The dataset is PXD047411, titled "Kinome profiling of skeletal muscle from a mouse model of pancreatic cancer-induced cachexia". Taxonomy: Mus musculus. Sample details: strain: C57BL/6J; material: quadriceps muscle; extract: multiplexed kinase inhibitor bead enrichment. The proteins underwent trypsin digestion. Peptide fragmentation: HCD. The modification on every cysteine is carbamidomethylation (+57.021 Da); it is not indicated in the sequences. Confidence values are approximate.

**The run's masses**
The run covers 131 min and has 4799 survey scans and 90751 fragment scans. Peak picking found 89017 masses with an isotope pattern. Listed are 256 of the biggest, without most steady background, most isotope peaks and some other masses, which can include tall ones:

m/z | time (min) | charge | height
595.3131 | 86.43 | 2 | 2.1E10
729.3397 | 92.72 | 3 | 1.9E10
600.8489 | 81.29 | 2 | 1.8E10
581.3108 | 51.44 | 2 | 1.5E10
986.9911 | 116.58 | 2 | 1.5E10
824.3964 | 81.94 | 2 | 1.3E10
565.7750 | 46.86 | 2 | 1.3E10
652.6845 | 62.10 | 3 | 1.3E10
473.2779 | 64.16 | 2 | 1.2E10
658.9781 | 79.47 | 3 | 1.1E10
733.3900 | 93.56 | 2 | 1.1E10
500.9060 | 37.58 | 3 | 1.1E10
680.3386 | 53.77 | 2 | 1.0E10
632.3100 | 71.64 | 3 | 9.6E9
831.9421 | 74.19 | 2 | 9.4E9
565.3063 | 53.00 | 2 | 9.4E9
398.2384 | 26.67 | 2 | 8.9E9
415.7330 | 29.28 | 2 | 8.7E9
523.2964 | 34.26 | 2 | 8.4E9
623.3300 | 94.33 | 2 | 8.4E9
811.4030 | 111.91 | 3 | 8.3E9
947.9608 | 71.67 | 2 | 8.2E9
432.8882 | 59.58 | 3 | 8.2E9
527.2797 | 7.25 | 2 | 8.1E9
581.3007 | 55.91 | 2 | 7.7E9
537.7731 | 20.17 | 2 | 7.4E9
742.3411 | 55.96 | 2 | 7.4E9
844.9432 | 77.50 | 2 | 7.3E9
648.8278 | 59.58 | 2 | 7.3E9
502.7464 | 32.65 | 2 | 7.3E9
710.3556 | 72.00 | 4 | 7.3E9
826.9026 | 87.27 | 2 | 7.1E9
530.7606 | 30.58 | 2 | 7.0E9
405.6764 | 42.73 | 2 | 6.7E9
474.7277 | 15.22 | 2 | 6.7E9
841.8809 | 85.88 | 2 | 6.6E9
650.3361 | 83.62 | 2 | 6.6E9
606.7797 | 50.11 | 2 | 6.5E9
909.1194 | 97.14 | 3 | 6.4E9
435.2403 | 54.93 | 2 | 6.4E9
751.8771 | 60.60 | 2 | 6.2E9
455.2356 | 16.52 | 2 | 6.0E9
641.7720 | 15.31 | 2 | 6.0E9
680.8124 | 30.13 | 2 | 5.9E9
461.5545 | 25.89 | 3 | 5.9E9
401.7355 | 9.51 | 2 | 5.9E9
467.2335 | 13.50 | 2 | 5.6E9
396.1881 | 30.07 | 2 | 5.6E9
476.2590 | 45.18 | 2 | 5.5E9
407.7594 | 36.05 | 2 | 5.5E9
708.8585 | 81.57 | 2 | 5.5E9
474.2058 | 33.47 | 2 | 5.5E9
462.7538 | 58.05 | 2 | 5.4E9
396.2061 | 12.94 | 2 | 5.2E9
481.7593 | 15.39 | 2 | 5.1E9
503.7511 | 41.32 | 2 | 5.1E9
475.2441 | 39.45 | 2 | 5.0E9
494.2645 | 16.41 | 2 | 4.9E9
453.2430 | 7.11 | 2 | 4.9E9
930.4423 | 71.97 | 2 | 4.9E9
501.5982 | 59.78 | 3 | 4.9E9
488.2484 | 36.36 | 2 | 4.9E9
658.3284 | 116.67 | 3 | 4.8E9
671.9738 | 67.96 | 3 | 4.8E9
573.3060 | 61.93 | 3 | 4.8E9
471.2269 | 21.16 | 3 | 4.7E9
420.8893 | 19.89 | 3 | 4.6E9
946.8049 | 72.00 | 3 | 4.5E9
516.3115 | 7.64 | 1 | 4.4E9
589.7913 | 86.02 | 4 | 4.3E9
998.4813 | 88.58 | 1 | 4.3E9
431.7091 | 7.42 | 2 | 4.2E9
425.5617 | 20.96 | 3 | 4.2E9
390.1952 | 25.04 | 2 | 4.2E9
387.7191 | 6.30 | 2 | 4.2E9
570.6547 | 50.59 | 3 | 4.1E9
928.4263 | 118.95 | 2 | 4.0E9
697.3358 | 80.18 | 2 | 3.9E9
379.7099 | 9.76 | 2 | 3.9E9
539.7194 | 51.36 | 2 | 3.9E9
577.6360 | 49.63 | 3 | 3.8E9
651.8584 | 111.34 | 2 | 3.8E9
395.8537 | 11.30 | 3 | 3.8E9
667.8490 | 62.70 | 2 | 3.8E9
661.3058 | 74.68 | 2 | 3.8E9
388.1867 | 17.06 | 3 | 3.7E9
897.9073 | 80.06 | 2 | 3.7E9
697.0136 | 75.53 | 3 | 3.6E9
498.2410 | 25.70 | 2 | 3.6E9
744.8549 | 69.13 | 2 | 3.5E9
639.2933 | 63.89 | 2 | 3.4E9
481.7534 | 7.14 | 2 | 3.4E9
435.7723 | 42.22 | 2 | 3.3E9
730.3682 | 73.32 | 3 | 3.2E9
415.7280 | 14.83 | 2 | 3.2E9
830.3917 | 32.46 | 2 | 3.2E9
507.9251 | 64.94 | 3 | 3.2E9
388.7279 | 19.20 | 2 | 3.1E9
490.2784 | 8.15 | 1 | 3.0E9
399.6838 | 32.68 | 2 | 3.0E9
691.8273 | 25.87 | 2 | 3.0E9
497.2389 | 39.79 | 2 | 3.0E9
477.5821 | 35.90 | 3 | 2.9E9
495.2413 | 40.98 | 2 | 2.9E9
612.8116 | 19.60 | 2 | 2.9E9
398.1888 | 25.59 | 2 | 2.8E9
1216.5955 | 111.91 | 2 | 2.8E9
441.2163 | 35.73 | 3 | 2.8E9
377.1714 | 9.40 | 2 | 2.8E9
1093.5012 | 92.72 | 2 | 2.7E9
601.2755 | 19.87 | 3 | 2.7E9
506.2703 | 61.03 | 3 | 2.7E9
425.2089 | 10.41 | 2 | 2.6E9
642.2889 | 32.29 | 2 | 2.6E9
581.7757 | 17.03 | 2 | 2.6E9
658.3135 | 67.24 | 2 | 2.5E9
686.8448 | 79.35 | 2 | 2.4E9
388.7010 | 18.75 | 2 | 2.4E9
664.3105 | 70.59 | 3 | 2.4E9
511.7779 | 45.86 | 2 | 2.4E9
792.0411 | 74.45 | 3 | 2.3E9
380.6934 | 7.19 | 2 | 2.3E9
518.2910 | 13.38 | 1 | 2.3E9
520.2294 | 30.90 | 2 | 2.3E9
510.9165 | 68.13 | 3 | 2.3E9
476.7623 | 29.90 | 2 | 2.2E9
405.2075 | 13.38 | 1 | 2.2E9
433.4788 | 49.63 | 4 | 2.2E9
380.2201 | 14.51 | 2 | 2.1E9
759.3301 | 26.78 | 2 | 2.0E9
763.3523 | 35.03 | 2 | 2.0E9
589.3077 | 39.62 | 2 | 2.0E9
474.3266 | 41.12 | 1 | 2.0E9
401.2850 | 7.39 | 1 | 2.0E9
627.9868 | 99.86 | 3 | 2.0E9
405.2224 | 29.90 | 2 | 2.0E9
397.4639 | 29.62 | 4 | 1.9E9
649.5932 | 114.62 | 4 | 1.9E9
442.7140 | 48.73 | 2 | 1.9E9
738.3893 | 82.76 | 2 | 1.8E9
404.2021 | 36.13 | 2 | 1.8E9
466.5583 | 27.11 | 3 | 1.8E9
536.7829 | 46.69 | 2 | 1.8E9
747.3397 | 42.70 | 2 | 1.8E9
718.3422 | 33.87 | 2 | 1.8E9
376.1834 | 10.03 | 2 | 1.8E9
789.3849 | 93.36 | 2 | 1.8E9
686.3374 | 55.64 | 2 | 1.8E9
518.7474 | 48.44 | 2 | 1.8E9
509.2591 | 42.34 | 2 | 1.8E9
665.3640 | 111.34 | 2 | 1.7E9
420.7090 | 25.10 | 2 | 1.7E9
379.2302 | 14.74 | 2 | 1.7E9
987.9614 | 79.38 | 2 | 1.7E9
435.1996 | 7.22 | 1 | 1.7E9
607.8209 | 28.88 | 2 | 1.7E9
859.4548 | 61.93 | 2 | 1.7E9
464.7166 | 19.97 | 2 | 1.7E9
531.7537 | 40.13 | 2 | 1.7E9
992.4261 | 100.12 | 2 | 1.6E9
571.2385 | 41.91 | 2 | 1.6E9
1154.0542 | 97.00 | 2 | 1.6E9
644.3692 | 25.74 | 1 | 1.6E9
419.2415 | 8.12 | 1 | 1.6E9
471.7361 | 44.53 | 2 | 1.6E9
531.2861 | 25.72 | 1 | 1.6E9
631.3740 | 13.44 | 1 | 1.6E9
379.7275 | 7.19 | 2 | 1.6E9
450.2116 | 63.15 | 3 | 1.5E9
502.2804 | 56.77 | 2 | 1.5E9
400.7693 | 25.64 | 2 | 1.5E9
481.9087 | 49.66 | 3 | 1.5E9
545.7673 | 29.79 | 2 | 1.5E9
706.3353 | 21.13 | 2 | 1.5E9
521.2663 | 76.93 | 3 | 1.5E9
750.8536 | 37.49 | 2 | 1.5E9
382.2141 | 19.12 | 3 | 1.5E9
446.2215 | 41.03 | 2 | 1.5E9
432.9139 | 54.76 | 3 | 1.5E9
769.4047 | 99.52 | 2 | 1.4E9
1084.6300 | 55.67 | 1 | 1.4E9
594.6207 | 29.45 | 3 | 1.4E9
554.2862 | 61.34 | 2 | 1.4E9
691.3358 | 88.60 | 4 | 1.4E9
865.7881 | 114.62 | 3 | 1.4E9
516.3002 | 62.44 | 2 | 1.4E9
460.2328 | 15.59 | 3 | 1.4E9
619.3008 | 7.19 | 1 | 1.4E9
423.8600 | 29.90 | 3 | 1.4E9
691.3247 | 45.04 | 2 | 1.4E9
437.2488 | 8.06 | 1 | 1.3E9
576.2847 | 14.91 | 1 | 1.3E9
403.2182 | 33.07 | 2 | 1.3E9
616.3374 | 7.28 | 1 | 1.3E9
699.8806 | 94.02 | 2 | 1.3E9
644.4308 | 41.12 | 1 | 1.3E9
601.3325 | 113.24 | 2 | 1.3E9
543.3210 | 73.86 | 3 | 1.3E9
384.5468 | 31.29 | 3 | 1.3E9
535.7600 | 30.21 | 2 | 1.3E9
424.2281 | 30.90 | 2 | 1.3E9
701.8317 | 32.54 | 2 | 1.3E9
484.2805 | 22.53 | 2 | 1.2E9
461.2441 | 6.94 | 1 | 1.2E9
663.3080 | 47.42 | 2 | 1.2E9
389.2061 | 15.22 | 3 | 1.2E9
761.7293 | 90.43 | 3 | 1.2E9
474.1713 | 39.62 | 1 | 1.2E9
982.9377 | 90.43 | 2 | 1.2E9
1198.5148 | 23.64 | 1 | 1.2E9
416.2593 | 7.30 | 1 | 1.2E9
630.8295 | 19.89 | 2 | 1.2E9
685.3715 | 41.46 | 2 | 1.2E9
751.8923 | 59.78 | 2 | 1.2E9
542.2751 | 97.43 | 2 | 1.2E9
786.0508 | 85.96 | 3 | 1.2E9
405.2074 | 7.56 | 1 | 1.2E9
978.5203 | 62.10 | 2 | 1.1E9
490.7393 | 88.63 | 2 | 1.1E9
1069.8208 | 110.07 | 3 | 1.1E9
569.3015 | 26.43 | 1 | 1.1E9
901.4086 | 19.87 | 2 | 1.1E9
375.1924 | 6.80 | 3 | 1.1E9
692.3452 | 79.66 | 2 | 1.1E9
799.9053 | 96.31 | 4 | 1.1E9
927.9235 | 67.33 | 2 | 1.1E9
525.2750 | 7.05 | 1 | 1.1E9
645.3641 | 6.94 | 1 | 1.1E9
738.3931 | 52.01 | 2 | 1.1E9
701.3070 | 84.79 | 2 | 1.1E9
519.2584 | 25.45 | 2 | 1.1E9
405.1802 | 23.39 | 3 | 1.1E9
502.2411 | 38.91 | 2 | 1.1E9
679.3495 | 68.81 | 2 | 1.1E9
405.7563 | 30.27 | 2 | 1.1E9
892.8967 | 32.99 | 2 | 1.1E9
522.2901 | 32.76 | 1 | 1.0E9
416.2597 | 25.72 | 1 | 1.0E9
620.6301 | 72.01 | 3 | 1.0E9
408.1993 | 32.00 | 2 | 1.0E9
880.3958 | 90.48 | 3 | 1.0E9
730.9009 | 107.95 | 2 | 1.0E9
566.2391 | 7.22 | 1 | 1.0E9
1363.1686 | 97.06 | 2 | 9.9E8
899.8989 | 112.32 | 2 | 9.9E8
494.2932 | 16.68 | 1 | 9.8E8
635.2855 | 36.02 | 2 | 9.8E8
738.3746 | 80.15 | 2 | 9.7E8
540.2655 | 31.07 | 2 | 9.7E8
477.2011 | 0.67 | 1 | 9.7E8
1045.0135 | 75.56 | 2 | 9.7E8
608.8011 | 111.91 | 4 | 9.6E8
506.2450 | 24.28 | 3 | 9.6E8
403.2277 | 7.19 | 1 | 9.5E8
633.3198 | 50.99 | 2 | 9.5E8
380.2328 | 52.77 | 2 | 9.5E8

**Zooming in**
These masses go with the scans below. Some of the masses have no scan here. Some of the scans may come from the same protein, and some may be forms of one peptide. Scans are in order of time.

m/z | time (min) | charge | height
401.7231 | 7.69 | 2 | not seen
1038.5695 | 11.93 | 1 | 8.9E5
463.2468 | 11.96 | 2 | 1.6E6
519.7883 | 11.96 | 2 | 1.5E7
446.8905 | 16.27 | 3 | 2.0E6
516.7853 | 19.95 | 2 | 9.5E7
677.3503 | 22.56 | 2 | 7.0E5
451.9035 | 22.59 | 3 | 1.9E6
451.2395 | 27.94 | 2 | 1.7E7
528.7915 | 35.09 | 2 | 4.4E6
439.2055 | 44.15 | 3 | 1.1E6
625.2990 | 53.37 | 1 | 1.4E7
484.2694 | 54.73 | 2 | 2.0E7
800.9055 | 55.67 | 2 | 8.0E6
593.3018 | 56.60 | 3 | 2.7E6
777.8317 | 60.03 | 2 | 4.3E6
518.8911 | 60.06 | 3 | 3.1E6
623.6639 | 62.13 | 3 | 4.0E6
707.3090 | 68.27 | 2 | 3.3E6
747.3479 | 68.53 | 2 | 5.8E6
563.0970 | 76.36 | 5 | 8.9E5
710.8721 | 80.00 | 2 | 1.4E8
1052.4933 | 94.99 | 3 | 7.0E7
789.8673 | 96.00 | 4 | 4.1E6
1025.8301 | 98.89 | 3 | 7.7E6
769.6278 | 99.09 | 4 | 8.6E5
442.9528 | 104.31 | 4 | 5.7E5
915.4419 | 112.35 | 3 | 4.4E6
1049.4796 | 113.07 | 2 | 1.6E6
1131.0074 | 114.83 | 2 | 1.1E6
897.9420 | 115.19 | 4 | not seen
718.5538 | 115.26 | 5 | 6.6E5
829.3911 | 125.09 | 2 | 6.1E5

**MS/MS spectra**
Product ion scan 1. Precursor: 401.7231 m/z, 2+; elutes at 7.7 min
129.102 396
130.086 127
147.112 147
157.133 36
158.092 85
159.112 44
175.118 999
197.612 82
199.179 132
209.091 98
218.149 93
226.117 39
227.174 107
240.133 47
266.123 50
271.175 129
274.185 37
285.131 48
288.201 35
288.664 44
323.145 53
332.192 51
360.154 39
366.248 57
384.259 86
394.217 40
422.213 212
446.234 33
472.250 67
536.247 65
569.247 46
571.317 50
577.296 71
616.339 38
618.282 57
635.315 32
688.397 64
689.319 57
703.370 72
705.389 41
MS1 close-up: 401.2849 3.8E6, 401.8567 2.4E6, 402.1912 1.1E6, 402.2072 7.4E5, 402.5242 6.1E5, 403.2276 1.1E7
Fragment assignments: 147.112 is y1 +K | 332.192 is y4 +GAG | 446.234 is y5 +N | 616.339 is y7 +AV | 703.370 is y8 +S | 129.102 is y1-H2O | 130.086 is y1-NH3 | 240.133 is b3-H2O | 159.112 is a2
Peptide: VSAVNGAGK
Confidence: 0.90

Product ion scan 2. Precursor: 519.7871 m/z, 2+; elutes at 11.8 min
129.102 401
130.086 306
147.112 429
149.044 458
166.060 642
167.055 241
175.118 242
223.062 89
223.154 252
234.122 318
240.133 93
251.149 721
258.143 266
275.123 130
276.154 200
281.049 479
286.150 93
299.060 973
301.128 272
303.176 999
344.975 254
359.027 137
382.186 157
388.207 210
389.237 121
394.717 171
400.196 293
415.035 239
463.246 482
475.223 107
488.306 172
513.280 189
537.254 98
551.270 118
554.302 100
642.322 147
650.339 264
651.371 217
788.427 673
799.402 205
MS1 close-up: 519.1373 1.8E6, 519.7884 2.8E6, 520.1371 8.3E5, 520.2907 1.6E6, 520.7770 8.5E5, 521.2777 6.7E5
Fragment assignments: 147.112 is y1 +K | 276.154 is y2 +E | 389.237 is y3 +I | 488.306 is y4 +V | 651.371 is y5 +Y | 788.427 is y6 +H | 394.717 is y6^2 | 463.246 is y7^2 +H | 251.149 is b2 +IH | 388.207 is b3 +H | 551.270 is b4 +Y | 650.339 is b5 +V | 129.102 is y1-H2O | 130.086 is y1-NH3 | 258.143 is y2-H2O | 223.154 is a2 | 400.196 is internal HYV | 513.280 is internal HYVI | 537.254 is internal HHYV
Peptide: IHHYVIEK
Confidence: 0.99

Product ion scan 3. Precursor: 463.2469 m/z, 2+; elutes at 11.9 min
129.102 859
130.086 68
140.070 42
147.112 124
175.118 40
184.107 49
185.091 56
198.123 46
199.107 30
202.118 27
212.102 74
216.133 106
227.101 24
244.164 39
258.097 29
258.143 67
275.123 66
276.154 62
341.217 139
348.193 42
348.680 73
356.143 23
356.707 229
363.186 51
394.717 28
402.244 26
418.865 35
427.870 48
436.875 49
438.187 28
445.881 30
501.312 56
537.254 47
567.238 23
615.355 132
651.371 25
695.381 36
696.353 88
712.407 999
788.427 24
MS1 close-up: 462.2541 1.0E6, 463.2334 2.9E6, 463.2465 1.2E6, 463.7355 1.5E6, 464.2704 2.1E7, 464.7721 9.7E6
Relative to scan 2, this peptide measures about 113.08 Da lighter. The two peak together, so the shorter may have broken off the longer in the ion source. Shared peaks include scan 2's y1, y2, y5, y6 and y6^2. Moved by the same mass: that scan's b3 to 275.123 (b2 here), b4 to 438.187 (b3 here), b5 to 537.254 (b4 here).
Fragment assignments: 147.112 is y1 +K | 276.154 is y2 +E | 651.371 is y5 +YVI | 788.427 is y6 +H | 394.717 is y6^2 | 275.123 is b2 +HH | 438.187 is b3 +Y | 537.254 is b4 +V | 129.102 is y1-H2O | 130.086 is y1-NH3 | 258.143 is y2-H2O
Peptide: HHYVIEK
Confidence: 0.90

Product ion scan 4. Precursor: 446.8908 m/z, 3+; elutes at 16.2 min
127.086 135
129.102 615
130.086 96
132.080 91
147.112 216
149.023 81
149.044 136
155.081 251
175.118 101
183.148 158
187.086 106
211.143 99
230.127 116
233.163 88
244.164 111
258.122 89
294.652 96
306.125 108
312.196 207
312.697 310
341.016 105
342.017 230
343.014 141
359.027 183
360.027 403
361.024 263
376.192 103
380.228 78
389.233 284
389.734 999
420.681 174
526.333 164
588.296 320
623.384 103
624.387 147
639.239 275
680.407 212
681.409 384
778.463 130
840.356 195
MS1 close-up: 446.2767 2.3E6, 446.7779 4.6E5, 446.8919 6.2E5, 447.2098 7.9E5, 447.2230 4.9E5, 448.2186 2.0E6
Fragment assignments: 175.118 is y1 +R | 376.192 is y4 +GGS | 840.356 is y8 | 420.681 is y8^2 | 258.122 is b2 +AW | 306.125 is y6-NH3^2 | 230.127 is a2
Peptide: AWLKPDHDGGSR
Confidence: 0.55

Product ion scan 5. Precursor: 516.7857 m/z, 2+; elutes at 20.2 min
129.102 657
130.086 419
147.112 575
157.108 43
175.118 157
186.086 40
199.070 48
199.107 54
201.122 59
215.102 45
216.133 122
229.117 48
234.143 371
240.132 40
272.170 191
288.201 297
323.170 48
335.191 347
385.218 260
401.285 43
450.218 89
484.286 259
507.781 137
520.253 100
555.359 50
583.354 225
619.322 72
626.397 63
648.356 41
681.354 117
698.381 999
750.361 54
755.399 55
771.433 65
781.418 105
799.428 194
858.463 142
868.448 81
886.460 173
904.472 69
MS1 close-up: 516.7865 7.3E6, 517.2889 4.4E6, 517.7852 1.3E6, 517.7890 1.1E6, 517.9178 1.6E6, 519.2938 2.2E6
Fragment assignments: 147.112 is y1 +K | 234.143 is y2 +S | 335.191 is y3 +T | 450.218 is y4 +D | 648.356 is y6 +VV | 385.218 is b3 +RLD | 484.286 is b4 +V | 583.354 is b5 +V | 698.381 is b6 +D | 799.428 is b7 +T | 886.460 is b8 +S | 129.102 is y1-H2O | 130.086 is y1-NH3 | 216.133 is y2-H2O | 681.354 is b6-NH3 | 781.418 is b7-H2O | 868.448 is b8-H2O | 555.359 is a5 | 771.433 is a7 | 858.463 is a8 | 507.781 is p-H2O^2 | 201.122 is internal LD-CO | 215.102 is internal DV | 229.117 is internal LD
Peptide: RLDVVDTSK
Confidence: 0.99

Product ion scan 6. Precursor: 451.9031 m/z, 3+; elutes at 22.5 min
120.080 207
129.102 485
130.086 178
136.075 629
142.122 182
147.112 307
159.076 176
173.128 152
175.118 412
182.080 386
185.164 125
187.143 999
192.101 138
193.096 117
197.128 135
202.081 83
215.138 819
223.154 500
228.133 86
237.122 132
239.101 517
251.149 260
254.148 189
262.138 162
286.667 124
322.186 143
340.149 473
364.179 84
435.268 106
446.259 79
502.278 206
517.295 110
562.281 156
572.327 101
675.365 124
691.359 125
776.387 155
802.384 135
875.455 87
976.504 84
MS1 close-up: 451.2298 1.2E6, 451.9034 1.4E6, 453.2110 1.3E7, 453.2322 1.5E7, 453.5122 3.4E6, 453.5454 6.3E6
Fragment assignments: 147.112 is y1 +K | 776.387 is y7 | 875.455 is y8 +V | 976.504 is y9 +T | 129.102 is y1-H2O | 130.086 is y1-NH3 | 237.122 is a2 | 136.075 is imm(Y)
Peptide: YTLTVENNSGKK
Confidence: 0.90

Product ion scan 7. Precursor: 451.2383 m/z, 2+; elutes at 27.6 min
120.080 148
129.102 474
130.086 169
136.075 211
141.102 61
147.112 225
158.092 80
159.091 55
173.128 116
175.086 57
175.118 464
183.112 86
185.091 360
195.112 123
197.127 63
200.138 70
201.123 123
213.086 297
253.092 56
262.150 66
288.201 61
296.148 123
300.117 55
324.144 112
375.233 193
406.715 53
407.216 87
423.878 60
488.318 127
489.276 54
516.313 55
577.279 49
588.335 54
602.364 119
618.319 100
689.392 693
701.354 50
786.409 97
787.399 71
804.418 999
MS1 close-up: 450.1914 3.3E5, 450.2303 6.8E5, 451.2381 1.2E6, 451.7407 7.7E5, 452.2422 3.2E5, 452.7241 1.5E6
Fragment assignments: 175.118 is y1 +R | 288.201 is y2 +I | 375.233 is y3 +S | 488.318 is y4 +L | 602.364 is y5 +N | 689.392 is y6 +S | 804.418 is y7 +D | 213.086 is b2 +PD | 300.117 is b3 +S | 158.092 is y1-NH3 | 786.409 is y7-H2O | 185.091 is a2 | 173.128 is internal LS-CO | 183.112 is internal LS-H2O | 201.123 is internal LS
Peptide: PDSNLSIR
Confidence: 0.99

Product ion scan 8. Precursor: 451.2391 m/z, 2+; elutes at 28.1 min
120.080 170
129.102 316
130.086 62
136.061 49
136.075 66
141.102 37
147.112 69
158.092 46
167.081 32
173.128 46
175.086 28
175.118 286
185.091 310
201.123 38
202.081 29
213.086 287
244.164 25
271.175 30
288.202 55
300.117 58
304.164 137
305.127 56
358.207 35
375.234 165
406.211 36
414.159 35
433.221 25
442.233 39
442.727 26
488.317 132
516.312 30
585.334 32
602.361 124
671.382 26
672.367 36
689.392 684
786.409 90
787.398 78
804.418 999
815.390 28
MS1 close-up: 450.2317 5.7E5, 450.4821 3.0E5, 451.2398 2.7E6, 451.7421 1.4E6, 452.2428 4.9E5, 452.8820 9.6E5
The same precursor as scan 7. Shared peaks include that scan's b3, y1, y2, y3, y4, y5, y6 and y7.
Fragment assignments: 175.118 is y1 +R | 288.202 is y2 +I | 375.234 is y3 +S | 488.317 is y4 +L | 602.361 is y5 +N | 689.392 is y6 +S | 804.418 is y7 +D | 213.086 is b2 +PD | 300.117 is b3 +S | 414.159 is b4 +N | 158.092 is y1-NH3 | 271.175 is y2-NH3 | 358.207 is y3-NH3 | 585.334 is y5-NH3 | 671.382 is y6-H2O | 672.367 is y6-NH3 | 786.409 is y7-H2O | 787.398 is y7-NH3 | 185.091 is a2 | 442.233 is p-H2O^2 | 442.727 is p-NH3^2 | 173.128 is internal LS-CO | 201.123 is internal LS | 202.081 is internal SN
Peptide: PDSNLSIR
Confidence: 0.99

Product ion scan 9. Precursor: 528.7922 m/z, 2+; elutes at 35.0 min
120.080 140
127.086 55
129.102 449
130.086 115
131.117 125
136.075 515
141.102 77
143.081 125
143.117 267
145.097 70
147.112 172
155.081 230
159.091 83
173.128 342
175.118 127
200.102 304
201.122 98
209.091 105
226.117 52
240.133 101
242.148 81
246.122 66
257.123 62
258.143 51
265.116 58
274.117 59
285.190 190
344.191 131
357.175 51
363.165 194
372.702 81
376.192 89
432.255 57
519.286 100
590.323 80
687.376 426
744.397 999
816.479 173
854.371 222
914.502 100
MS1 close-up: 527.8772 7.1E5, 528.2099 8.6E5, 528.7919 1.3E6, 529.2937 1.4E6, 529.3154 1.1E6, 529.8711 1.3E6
Fragment assignments: 175.118 is y1 +R | 432.255 is y4 +GIS | 519.286 is y5 +S | 590.323 is y6 +A | 687.376 is y7 +P | 344.191 is y7^2 | 744.397 is y8 +G | 372.702 is y8^2 | 914.502 is y10 +GI | 143.081 is b2 +AA | 200.102 is b3 +G | 226.117 is internal GPA | 240.133 is internal SGI-H2O | 242.148 is internal AGI | 258.143 is internal SGI
Peptide: AAGIGPASGISR
Confidence: 0.99

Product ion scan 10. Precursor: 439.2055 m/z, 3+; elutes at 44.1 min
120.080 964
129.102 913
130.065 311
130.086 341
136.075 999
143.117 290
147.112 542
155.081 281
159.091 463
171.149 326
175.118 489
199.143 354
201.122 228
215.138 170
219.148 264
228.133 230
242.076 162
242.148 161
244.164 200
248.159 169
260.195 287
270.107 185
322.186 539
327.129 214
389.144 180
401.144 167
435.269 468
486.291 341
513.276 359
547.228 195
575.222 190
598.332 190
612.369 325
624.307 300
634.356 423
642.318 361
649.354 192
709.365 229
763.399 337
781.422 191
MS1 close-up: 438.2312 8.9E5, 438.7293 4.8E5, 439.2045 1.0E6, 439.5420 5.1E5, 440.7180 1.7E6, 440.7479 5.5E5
Fragment assignments: 147.112 is y1 +K | 248.159 is y2 +T | 513.276 is y5 +AGH | 642.318 is y6 +E | 242.076 is b3 +GSD(-18.01) | 389.144 is b4 +F | 575.222 is b5 +W | 129.102 is y1-H2O | 130.086 is y1-NH3 | 624.307 is y6-H2O | 547.228 is a5 | 120.080 is imm(F) | 159.091 is imm(W)
Peptide: GSD(-18.01)FWVEAGHTK
Confidence: 0.60
Not ruled out: GS(-18.01)DFWVEAGHTK - 0.25
The fragments leave the site open.

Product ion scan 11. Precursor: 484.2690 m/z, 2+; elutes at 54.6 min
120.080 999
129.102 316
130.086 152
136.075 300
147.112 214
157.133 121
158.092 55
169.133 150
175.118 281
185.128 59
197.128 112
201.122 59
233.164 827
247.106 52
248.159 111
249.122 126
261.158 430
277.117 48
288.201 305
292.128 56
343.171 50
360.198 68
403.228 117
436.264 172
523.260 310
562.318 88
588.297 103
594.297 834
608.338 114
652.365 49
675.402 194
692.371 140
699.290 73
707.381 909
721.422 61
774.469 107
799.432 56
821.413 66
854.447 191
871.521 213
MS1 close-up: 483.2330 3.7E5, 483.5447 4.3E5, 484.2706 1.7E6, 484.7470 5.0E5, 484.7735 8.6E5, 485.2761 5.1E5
Fragment assignments: 175.118 is y1 +R | 360.198 is y3 +QG | 523.260 is y4 +Y | 594.297 is y5 +A | 707.381 is y6 +I | 854.447 is y7 +F | 261.158 is b2 +LF | 608.338 is b5 +IAY | 158.092 is y1-NH3 | 343.171 is y3-NH3 | 233.164 is a2 | 157.133 is internal IA-CO | 185.128 is internal IA | 292.128 is internal YQ | 120.080 is imm(F) | 136.075 is imm(Y)
Peptide: LFIAYQGR
Confidence: 0.99

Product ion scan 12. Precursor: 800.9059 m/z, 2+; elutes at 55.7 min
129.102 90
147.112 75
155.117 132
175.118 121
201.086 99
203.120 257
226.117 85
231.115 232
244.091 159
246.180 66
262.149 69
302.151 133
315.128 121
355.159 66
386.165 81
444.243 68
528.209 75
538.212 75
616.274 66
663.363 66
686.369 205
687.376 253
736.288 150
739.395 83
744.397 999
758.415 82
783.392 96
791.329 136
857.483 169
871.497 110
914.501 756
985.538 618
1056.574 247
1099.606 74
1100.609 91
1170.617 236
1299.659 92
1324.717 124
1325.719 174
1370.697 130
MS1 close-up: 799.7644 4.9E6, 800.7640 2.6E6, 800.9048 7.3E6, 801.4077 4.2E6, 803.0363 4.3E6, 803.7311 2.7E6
Relative to scan 9, the neutral mass is about 544.23 Da heavier. Shared peaks include that scan's y1, y7, y8 and y10.
Fragment assignments: 175.118 is y1 +R | 262.149 is y2 +S | 687.376 is y7 | 744.397 is y8 +G | 857.483 is y9 +I | 914.501 is y10 +G | 985.538 is y11 +A | 1056.574 is y12 +A | 1170.617 is y13 +N | 1299.659 is y14 +E | 1370.697 is y15 +A | 231.115 is b2 +VM | 302.151 is b3 +A | 616.274 is b6 +ENA | 528.209 is b5-NH3 | 203.120 is a2 | 201.086 is internal AE | 226.117 is internal GPA | 244.091 is internal EN | 315.128 is internal AEN | 386.165 is internal AENA
Peptide: VMAENAAGIGPASGISR
Confidence: 0.99

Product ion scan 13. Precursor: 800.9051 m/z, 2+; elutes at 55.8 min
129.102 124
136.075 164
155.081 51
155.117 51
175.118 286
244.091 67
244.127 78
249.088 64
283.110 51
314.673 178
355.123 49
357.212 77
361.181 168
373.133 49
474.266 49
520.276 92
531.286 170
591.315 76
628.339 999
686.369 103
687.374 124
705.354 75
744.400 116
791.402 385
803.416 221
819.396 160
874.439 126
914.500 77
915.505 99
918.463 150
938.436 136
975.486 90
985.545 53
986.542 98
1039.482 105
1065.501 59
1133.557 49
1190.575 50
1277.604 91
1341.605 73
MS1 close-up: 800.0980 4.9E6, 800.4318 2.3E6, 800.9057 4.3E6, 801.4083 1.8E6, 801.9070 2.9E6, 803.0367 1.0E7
The same precursor as scan 12 and at about the same time. Recurring here: that scan's y1, y7, y8, y10 and y11.
Fragment assignments: 175.118 is y1 +R | 687.374 is y7 | 744.400 is y8 +G | 914.500 is y10 +GI | 985.545 is y11 +A | 520.276 is y12-NH3^2 | 1065.501 is b12-NH3
Peptide: VMAENAAGIGPASGISR
Confidence: 0.85

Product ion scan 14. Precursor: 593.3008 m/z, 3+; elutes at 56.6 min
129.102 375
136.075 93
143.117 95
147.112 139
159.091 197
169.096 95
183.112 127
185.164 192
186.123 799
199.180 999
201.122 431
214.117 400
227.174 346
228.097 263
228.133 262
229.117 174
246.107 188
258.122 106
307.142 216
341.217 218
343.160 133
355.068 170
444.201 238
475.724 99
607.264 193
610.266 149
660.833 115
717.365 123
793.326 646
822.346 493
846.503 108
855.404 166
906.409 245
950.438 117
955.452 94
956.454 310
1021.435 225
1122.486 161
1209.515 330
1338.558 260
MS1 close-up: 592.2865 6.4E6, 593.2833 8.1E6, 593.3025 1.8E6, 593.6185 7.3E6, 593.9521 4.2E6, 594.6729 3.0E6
Fragment assignments: 610.266 is y6 | 822.346 is y8 +PD | 950.438 is y9 +K | 475.724 is y9^2 | 717.365 is y13^2 | 246.107 is b3 +SSA | 228.097 is b3-H2O | 159.091 is imm(W)
Peptide: SSAVLAWLKPDHD(-18.01)GGSR
Confidence: 0.25
Not ruled out: SSAVLAWLKPDHDGGS(-18.01)R - 0.10
The fragments leave the site open.

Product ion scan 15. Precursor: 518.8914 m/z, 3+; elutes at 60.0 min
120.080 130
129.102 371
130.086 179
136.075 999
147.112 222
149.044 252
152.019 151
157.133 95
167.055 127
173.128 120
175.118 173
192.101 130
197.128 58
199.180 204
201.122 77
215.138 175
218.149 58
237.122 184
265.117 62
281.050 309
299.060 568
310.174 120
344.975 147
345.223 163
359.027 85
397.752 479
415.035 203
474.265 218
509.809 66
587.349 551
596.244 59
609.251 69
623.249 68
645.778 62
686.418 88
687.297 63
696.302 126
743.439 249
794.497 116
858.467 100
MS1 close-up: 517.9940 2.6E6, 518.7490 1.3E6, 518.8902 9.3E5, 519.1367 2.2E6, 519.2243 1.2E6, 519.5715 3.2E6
Fragment assignments: 147.112 is y1 +K | 310.174 is y2 +Y | 596.244 is y10^2 | 645.778 is y11^2 +V | 696.302 is y12^2 +T | 265.117 is b2 +YT | 129.102 is y1-H2O | 130.086 is y1-NH3 | 687.297 is y12-H2O^2 | 237.122 is a2 | 136.075 is imm(Y)
Peptide: YTVTDLQAGEEYK + a calcium ion in place of two protons (+37.947 Da) (site open)
Confidence: 0.40

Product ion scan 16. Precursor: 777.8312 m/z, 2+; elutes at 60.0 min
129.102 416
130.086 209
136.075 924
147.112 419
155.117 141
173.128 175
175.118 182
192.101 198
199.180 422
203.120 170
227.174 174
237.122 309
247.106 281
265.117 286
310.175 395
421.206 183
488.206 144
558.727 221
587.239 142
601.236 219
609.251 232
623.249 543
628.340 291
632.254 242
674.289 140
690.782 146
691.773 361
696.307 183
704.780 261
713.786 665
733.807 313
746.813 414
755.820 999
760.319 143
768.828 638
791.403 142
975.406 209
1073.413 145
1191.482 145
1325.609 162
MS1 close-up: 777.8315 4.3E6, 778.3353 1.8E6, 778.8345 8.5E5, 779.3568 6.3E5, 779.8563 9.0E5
Fragment assignments: 147.112 is y1 +K | 310.175 is y2 +Y | 975.406 is y8 | 488.206 is y8^2 | 1191.482 is y10 +TD | 696.307 is y12^2 +TV | 265.117 is b2 +YT | 129.102 is y1-H2O | 130.086 is y1-NH3 | 421.206 is y3-H2O | 1073.413 is y9-NH3 | 587.239 is y10-H2O^2 | 247.106 is b2-H2O | 237.122 is a2 | 768.828 is p-H2O^2 | 136.075 is imm(Y)
Peptide: YTVTDLQAGEEYK, carrying a calcium ion in place of two protons (+37.947 Da) at an undetermined site
Confidence: 0.90

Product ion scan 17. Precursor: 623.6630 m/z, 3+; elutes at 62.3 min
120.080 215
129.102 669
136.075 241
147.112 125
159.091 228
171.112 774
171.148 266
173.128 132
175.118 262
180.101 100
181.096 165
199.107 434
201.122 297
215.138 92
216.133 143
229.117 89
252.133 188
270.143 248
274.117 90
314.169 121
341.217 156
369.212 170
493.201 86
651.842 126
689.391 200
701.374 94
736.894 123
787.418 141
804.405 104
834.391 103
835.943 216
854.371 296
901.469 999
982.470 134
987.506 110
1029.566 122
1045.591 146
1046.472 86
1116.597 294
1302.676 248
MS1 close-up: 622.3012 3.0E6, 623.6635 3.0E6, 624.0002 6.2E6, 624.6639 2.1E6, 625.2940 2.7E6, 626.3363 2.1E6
Fragment assignments: 175.118 is y1 +R | 689.391 is y6 | 901.469 is y8 +PD | 1029.566 is y9 +K | 1116.597 is y10 +S | 1302.676 is y11 +W | 651.842 is y11^2 | 701.374 is y12^2 +V | 736.894 is y13^2 +A | 787.418 is y14^2 +T | 835.943 is y15^2 +P | 199.107 is b2 +PT | 181.096 is b2-H2O | 171.112 is a2 | 173.128 is internal LS-CO | 201.122 is internal LS | 216.133 is internal SK | 252.133 is internal PTA-H2O | 270.143 is internal PTA | 274.117 is internal WS | 369.212 is internal PTAV | 159.091 is imm(W)
Peptide: PTPTAVWSKPDSNLSIR
Confidence: 0.99

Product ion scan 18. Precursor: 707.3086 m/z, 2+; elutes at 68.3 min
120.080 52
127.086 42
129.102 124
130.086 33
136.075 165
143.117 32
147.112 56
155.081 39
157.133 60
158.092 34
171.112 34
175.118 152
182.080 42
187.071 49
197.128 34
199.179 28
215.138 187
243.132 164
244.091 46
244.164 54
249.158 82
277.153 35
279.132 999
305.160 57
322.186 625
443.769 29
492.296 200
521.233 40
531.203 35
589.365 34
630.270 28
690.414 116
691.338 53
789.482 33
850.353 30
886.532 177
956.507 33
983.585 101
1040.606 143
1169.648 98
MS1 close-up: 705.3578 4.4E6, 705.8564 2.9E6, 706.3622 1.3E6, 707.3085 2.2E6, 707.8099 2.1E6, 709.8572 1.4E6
Fragment assignments: 182.080 is y1 +Y | 279.132 is y2 +P | 630.270 is b6 | 850.353 is b8 +YG | 136.075 is imm(Y)
Peptide: VSAENEYGVGEPY
Confidence: 0.75

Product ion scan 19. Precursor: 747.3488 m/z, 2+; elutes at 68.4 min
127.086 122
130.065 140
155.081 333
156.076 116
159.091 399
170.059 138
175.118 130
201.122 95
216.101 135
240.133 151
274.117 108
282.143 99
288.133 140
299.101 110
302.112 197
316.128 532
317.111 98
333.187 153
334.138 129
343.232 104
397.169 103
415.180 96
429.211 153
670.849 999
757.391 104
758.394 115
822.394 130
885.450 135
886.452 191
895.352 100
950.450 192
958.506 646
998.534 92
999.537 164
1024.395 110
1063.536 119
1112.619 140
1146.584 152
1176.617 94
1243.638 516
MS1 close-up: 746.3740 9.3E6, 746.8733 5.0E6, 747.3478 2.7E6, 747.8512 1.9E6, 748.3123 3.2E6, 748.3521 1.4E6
Fragment assignments: 156.076 is y1 +H | 895.352 is y7 | 1024.395 is y8 +E | 201.122 is b2 +VT | 240.133 is b3-H2O
Peptide: VTGLVEGNEYEFH
Confidence: 0.70

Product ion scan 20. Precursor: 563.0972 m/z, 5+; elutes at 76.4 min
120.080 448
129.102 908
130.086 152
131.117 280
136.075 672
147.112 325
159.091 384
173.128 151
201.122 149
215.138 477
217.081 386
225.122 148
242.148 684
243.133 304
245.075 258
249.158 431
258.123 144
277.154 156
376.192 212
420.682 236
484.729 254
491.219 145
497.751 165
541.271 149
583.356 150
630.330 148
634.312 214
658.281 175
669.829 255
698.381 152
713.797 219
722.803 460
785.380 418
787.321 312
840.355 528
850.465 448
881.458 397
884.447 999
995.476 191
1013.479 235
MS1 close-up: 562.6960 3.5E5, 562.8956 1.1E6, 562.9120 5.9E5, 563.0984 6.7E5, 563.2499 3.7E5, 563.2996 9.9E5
Fragment assignments: 376.192 is y4 | 491.219 is y5 +D | 840.355 is y8 +PDH | 420.682 is y8^2 | 484.729 is y9^2 +K | 541.271 is y10^2 +L | 634.312 is y11^2 +W | 669.829 is y12^2 +A | 583.356 is b5 | 698.381 is b6 +D | 630.330 is b12^2 | 159.091 is imm(W)
Peptide: RLDVVDTSKSSAVLAWLKPDHDGGSR with an M+2 precursor
Confidence: 0.90

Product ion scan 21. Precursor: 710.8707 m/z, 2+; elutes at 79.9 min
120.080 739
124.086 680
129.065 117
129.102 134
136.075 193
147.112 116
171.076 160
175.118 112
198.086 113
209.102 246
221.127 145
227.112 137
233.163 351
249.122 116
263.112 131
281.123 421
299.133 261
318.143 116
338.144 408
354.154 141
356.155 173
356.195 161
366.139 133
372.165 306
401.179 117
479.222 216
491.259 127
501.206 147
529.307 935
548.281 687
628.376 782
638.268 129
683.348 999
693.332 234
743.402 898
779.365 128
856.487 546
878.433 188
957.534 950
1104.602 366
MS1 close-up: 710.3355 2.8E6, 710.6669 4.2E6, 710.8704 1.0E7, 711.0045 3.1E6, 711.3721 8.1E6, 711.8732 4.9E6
Fragment assignments: 175.118 is y1 +R | 529.307 is y5 | 628.376 is y6 +V | 743.402 is y7 +D | 856.487 is y8 +I | 957.534 is y9 +T | 1104.602 is y10 +F | 129.065 is b2 +AG | 198.086 is b3-H2O | 299.133 is b4-H2O | 221.127 is internal TF-CO | 249.122 is internal TF | 120.080 is imm(F)
Peptide: AGSTFTIDVPISGR
Confidence: 0.99

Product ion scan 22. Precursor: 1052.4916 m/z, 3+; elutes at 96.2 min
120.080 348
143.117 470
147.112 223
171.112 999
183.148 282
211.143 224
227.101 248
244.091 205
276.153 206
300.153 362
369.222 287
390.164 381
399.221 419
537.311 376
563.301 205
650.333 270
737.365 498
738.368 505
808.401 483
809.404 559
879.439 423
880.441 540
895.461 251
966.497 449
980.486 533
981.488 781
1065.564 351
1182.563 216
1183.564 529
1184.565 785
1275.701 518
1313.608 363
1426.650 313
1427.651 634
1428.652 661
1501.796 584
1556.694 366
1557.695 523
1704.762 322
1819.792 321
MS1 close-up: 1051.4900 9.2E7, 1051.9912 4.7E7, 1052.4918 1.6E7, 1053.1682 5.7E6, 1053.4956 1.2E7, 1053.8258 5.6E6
Fragment assignments: 369.222 is y3 +PPR | 537.311 is y5 +PA | 895.461 is y8 +TEQ | 966.497 is y9 +A | 1065.564 is y10 +V | 1275.701 is y12 +PI | 1501.796 is y14 +PE | 880.441 is y16-H2O^2
Peptide: VSAEN(-17.03)EYGVGEPYEM(+15.99)PEPIVATEQPAPPR
Confidence: 0.20
Not ruled out: VSAEN(-17.03)EYGVGEP(+15.99)YEMPEPIVATEQPAPPR - 0.10
The fragments leave the site open.

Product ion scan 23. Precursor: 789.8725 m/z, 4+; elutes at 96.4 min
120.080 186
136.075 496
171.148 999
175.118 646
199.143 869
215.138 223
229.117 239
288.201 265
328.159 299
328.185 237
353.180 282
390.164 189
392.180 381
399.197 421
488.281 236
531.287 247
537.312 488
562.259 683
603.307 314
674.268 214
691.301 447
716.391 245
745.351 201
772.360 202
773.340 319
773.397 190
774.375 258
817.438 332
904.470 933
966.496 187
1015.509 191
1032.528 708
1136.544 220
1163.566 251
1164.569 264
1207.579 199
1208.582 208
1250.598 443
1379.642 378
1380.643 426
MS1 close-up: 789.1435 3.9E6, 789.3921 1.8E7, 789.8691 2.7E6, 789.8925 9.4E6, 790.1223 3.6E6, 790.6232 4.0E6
Fragment assignments: 175.118 is y1 +R | 537.312 is y5 | 966.496 is y9 | 136.075 is imm(Y)
Peptide: VSAENEYGVGEPYEMPEPIVATEQPAPPR
Confidence: 0.60
Another precursor seems to contribute: VVESMQSTLDAEIR, 2+, precursor 789.39. Ions: 199.143 is b2 | 288.201 is y2 | 328.185 is b3 | 488.281 is y4 | 603.307 is y5 | 716.391 is y6 | 817.438 is y7 | 904.470 is y8 | 1032.528 is y9 | 1163.566 is y10 | 1250.598 is y11 | 1379.642 is y12

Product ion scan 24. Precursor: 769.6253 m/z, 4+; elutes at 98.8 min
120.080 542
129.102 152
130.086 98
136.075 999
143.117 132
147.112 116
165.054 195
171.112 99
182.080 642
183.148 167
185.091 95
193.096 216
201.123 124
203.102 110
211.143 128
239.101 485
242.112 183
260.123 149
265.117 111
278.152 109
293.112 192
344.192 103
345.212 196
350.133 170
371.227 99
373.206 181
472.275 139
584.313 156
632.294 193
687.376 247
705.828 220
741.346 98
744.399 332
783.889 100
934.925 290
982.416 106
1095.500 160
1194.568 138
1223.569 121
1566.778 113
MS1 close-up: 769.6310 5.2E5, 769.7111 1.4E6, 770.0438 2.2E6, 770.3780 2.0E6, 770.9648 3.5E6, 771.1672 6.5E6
Compared with scan 9, this peptide measures about 2018.90 Da heavier. Shared peaks include scan 9's y7, y7^2 and y8.
Fragment assignments: 687.376 is y7 | 344.192 is y7^2 | 744.399 is y8 +G | 201.123 is b2 +VT | 371.227 is b4 +GL | 120.080 is imm(F) | 136.075 is imm(Y)
Peptide: VTGLVEGNEYEFHVMAENAAGIGPASGISR
Confidence: 0.60

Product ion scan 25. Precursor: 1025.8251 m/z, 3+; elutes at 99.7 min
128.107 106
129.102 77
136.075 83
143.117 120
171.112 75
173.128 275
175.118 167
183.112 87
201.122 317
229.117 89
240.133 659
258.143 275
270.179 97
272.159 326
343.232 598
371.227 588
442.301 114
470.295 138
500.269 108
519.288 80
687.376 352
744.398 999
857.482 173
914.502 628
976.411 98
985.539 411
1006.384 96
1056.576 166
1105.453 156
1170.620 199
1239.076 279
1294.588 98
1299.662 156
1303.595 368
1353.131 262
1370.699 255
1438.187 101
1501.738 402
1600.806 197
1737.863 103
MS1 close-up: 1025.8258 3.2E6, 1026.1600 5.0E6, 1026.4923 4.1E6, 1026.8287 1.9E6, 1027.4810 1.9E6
Compared with scan 12, the neutral mass is about 1474.66 Da heavier. Recurring here: scan 12's y8, y9, y10, y11, y12, y13, y14 and y15.
Fragment assignments: 175.118 is y1 +R | 519.288 is y5 | 687.376 is y7 +PA | 744.398 is y8 +G | 857.482 is y9 +I | 914.502 is y10 +G | 985.539 is y11 +A | 1056.576 is y12 +A | 1170.620 is y13 +N | 1299.662 is y14 +E | 1370.699 is y15 +A | 1501.738 is y16 +M | 1600.806 is y17 +V | 1737.863 is y18 +H | 1239.076 is y24^2 | 1303.595 is y25^2 +E | 1353.131 is y26^2 +V | 1438.187 is y28^2 +GL | 201.122 is b2 +VT | 258.143 is b3 +G | 371.227 is b4 +L | 470.295 is b5 +V | 1294.588 is y25-H2O^2 | 183.112 is b2-H2O | 240.133 is b3-H2O | 173.128 is a2 | 343.232 is a4 | 442.301 is a5 | 143.117 is internal GL-CO | 171.112 is internal GL | 229.117 is internal VE | 270.179 is internal GLV | 272.159 is internal TGL | 136.075 is imm(Y)
Peptide: VTGLVEGNEYEFHVMAENAAGIGPASGISR
Confidence: 0.99

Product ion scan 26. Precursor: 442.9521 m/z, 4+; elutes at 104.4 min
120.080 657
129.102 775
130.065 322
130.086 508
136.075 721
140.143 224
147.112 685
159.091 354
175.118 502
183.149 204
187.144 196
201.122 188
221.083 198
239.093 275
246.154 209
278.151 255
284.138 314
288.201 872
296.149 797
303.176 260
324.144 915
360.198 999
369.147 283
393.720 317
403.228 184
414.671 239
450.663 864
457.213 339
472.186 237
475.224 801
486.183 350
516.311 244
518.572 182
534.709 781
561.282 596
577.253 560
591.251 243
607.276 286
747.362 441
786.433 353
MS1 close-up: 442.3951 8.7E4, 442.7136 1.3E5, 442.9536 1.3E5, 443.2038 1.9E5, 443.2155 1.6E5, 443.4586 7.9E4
Fragment assignments: 175.118 is y1 +R | 246.154 is y2 +A | 303.176 is y3 +G | 360.198 is y4 +G | 475.224 is y5 +D | 457.213 is y5-H2O | 159.091 is imm(W)
Peptide: GSATLMWDAPLLDGGAR and a calcium ion in place of two protons (+37.947 Da), position not fixed by the fragments
Confidence: 0.40

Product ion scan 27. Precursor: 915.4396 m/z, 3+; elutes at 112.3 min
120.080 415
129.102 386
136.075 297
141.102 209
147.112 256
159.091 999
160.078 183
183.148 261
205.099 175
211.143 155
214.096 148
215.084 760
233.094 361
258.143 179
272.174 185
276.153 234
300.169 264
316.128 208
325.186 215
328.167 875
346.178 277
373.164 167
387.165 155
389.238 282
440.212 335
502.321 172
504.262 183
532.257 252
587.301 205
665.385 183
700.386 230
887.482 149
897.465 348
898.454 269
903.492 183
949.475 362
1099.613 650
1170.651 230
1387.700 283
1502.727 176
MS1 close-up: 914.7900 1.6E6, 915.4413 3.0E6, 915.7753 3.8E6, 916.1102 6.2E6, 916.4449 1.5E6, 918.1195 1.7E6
Fragment assignments: 147.112 is y1 +K | 276.153 is y2 +E | 389.238 is y3 +I | 502.321 is y4 +I | 665.385 is y5 +Y | 903.492 is y7 +TH | 1099.613 is y9 +PV | 1170.651 is y10 +A | 1387.700 is y12 +GC | 1502.727 is y13 +D | 949.475 is y17^2 | 233.094 is b2 +MT | 346.178 is b3 +L | 532.257 is b4 +W | 129.102 is y1-H2O | 258.143 is y2-H2O | 215.084 is b2-H2O | 328.167 is b3-H2O | 205.099 is a2 | 504.262 is a4 | 183.148 is internal PL-CO | 211.143 is internal PL | 272.174 is internal LW-CO | 300.169 is internal LW | 316.128 is internal WE | 325.186 is internal PLN | 373.164 is internal WW | 387.165 is internal WEA | 440.212 is internal PLND | 136.075 is imm(Y) | 159.091 is imm(W)
Peptide: MTLWWEAPLNDGCAPVTHYIIEK
Confidence: 0.99

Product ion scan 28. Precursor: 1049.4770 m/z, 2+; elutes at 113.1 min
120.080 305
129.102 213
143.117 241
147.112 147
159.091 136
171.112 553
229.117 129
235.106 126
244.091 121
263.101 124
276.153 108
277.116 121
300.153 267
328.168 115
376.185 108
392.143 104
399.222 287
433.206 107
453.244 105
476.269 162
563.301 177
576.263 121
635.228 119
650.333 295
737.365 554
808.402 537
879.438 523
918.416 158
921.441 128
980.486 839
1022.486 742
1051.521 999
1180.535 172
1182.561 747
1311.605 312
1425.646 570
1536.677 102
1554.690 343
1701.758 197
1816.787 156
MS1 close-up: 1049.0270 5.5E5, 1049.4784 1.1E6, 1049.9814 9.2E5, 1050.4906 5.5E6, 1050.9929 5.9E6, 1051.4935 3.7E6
Fragment assignments: 453.244 is y4 | 1180.535 is y11 | 918.416 is b7 | 328.168 is b3-H2O | 159.091 is imm(W)
Peptide: MTLWWEAPLNDGCAPVTH
Confidence: 0.55

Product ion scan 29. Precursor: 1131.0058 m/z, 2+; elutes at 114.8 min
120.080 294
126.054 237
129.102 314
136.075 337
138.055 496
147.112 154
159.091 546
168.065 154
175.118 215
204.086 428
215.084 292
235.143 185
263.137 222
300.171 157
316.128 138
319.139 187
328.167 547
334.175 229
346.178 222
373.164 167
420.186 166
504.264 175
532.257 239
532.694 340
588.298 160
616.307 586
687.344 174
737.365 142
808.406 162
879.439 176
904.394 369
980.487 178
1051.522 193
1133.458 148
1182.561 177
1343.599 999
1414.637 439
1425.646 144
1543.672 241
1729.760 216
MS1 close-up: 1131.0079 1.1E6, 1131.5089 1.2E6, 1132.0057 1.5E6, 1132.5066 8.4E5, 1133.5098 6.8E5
Against scan 27, this peptide measures about 483.30 Da lighter. Shared peaks include scan 27's b3 and b4. Shifted by that mass: scan 27's y7 to 420.186 (y3 here), y9 to 616.307 (y5 here), y10 to 687.344 (y6 here), y12 to 904.394 (y8 here).
Fragment assignments: 319.139 is y2 +HY | 420.186 is y3 +T | 616.307 is y5 +PV | 687.344 is y6 +A | 904.394 is y8 +GC | 1133.458 is y10 +ND | 1343.599 is y12 +PL | 1543.672 is y14 +EA | 1729.760 is y15 +W | 346.178 is b3 +MTL | 532.257 is b4 +W | 1414.637 is b12 | 215.084 is b2-H2O | 328.167 is b3-H2O | 504.264 is a4 | 300.171 is internal LW | 316.128 is internal WE | 373.164 is internal WW | 136.075 is imm(Y) | 159.091 is imm(W)
Peptide: MTLWWEAPLNDGCAPVTHY
Confidence: 0.99

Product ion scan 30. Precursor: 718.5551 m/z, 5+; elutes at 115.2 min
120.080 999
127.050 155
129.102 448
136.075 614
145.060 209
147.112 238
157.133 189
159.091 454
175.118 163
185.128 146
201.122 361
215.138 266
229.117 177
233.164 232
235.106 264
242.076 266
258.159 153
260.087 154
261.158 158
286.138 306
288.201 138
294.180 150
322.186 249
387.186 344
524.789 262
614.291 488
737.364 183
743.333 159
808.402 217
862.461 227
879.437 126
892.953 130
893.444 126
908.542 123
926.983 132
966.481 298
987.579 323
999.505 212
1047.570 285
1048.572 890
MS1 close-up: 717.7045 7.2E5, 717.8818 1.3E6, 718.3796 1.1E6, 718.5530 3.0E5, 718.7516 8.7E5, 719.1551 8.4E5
Fragment assignments: 175.118 is y1 +R | 322.186 is y2 +F | 614.291 is y4 +YE | 743.333 is y5 +E | 966.481 is y15^2 | 999.505 is y25^3 | 145.060 is b2 +GS | 260.087 is b3 +D | 127.050 is b2-H2O | 242.076 is b3-H2O | 201.122 is internal TV | 215.138 is internal LT | 229.117 is internal VE | 120.080 is imm(F) | 136.075 is imm(Y) | 159.091 is imm(W)
Peptide: GSDFWVEAGHTKQLTFTVERLVENTEYEFR
Confidence: 0.90

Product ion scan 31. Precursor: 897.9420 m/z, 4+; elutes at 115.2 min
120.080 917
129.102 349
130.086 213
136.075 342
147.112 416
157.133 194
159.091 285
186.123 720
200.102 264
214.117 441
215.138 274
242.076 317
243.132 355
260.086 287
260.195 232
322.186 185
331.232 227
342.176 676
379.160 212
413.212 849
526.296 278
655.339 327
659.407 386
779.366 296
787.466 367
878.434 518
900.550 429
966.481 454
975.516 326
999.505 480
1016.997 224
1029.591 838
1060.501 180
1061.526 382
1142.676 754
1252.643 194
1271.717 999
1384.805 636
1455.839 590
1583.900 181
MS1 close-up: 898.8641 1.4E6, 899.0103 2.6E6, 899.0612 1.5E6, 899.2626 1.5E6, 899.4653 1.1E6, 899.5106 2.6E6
The same neutral mass as scan 30, at another charge and at about the same time. The peaks in common include that scan's b3, y2, y15^2 and y25^3.
Fragment assignments: 322.186 is y2 +FR | 966.481 is y15^2 | 1016.997 is y16^2 +T | 999.505 is y25^3 | 1061.526 is y26^3 +W | 260.086 is b3 +GSD | 242.076 is b3-H2O | 120.080 is imm(F) | 136.075 is imm(Y) | 159.091 is imm(W)
Peptide: GSDFWVEAGHTKQLTFTVERLVENTEYEFR
Confidence: 0.60

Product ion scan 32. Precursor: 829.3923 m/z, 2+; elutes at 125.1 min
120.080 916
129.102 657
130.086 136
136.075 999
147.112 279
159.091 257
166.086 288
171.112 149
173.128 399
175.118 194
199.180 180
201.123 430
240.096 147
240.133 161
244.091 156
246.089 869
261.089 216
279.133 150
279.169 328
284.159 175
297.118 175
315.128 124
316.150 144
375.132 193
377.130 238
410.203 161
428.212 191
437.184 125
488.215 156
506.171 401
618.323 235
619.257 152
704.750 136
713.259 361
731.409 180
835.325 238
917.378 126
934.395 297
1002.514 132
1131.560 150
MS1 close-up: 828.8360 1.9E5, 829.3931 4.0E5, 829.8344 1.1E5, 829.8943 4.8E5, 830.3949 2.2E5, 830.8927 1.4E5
Fragment assignments: 166.086 is y1 +F | 279.169 is y2 +L | 246.089 is b2 +MN | 377.130 is b3 +M | 506.171 is b4 +E | 619.257 is b5 +I | 835.325 is b7 +TD | 934.395 is b8 +V | 917.378 is b8-NH3 | 316.150 is internal TDV | 375.132 is internal NME | 488.215 is internal NMEI | 120.080 is imm(F)
Peptide: MNMEITDVLGSTSLF
Confidence: 0.99

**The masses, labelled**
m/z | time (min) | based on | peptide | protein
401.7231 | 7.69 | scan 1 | VSAVNGAGK | Ttn
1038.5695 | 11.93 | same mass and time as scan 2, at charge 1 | IHHYVIEK | Ttn
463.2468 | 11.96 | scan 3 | HHYVIEK | Ttn
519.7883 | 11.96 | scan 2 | IHHYVIEK | Ttn
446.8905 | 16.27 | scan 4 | AWLKPDHDGGSR (uncertain) | Ttn, if the peptide is right
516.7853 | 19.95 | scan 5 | RLDVVDTSK | Ttn
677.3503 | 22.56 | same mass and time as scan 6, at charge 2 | YTLTVENNSGKK | Ttn
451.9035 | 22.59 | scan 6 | YTLTVENNSGKK | Ttn
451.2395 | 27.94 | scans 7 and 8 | PDSNLSIR | Ttn
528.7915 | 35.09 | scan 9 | AAGIGPASGISR | Ttn
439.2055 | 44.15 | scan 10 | GSD(-18.01)FWVEAGHTK (site uncertain) | Ttn
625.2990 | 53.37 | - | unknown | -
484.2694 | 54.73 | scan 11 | LFIAYQGR | Ttn
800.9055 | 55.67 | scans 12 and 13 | VMAENAAGIGPASGISR | Ttn
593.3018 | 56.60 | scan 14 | SSAVLAWLKPDHD(-18.01)GGSR (only a guess) | Ttn, if the peptide is right
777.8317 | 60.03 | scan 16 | YTVTDLQAGEEYK with a calcium ion in place of two protons (+37.947 Da); the site is not settled | Ttn
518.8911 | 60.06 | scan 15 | YTVTDLQAGEEYK plus a calcium ion in place of two protons (+37.947 Da), site not determined (only a guess) | Ttn, if the peptide is right
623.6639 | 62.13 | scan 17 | PTPTAVWSKPDSNLSIR | Ttn
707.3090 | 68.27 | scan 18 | VSAENEYGVGEPY (uncertain) | Ttn, if the peptide is right
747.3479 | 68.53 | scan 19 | VTGLVEGNEYEFH (uncertain) | Ttn, if the peptide is right
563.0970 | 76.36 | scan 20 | RLDVVDTSKSSAVLAWLKPDHDGGSR with an M+2 precursor | Ttn
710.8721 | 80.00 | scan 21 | AGSTFTIDVPISGR | Ttn
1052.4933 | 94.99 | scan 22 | VSAEN(-17.03)EYGVGEPYEM(+15.99)PEPIVATEQPAPPR (only a guess) | Ttn, if the peptide is right
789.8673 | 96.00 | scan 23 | VSAENEYGVGEPYEMPEPIVATEQPAPPR (uncertain) | Ttn, if the peptide is right
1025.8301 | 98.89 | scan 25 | VTGLVEGNEYEFHVMAENAAGIGPASGISR | Ttn
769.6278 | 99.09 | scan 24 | VTGLVEGNEYEFHVMAENAAGIGPASGISR (uncertain) | Ttn, if the peptide is right
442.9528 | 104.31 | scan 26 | GSATLMWDAPLLDGGAR with a calcium ion in place of two protons (+37.947 Da); the site is not settled (only a guess) | Ttn, if the peptide is right
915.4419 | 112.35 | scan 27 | MTLWWEAPLNDGCAPVTHYIIEK | Ttn
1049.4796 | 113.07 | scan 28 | MTLWWEAPLNDGCAPVTH (uncertain) | Ttn, if the peptide is right
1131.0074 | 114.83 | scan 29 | MTLWWEAPLNDGCAPVTHY | Ttn
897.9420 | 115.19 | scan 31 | GSDFWVEAGHTKQLTFTVERLVENTEYEFR (uncertain) | Ttn, if the peptide is right
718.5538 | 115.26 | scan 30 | GSDFWVEAGHTKQLTFTVERLVENTEYEFR | Ttn
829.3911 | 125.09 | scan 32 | MNMEITDVLGSTSLF | Ttn

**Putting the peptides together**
- Scans 1, 2, 3, 5, 6, 7, 8, 9, 10, 11, 12, 13, 16, 17, 20, 21, 25, 27, 29, 30 and 32: 19 peptides of Titin (Ttn, A2ASS6). These scans cover residues 29792-29806, 29858-29880, 30003-30032, 30102-30114, 30117-30125, 30166-30190, 30215-30226, 30269-30276, 30340-30365, 30377-30406 and 30450-30463 of its 35213 residues. Scans 4, 14, 15, 18, 19, 22, 23, 24, 26, 28 and 31 may belong here too.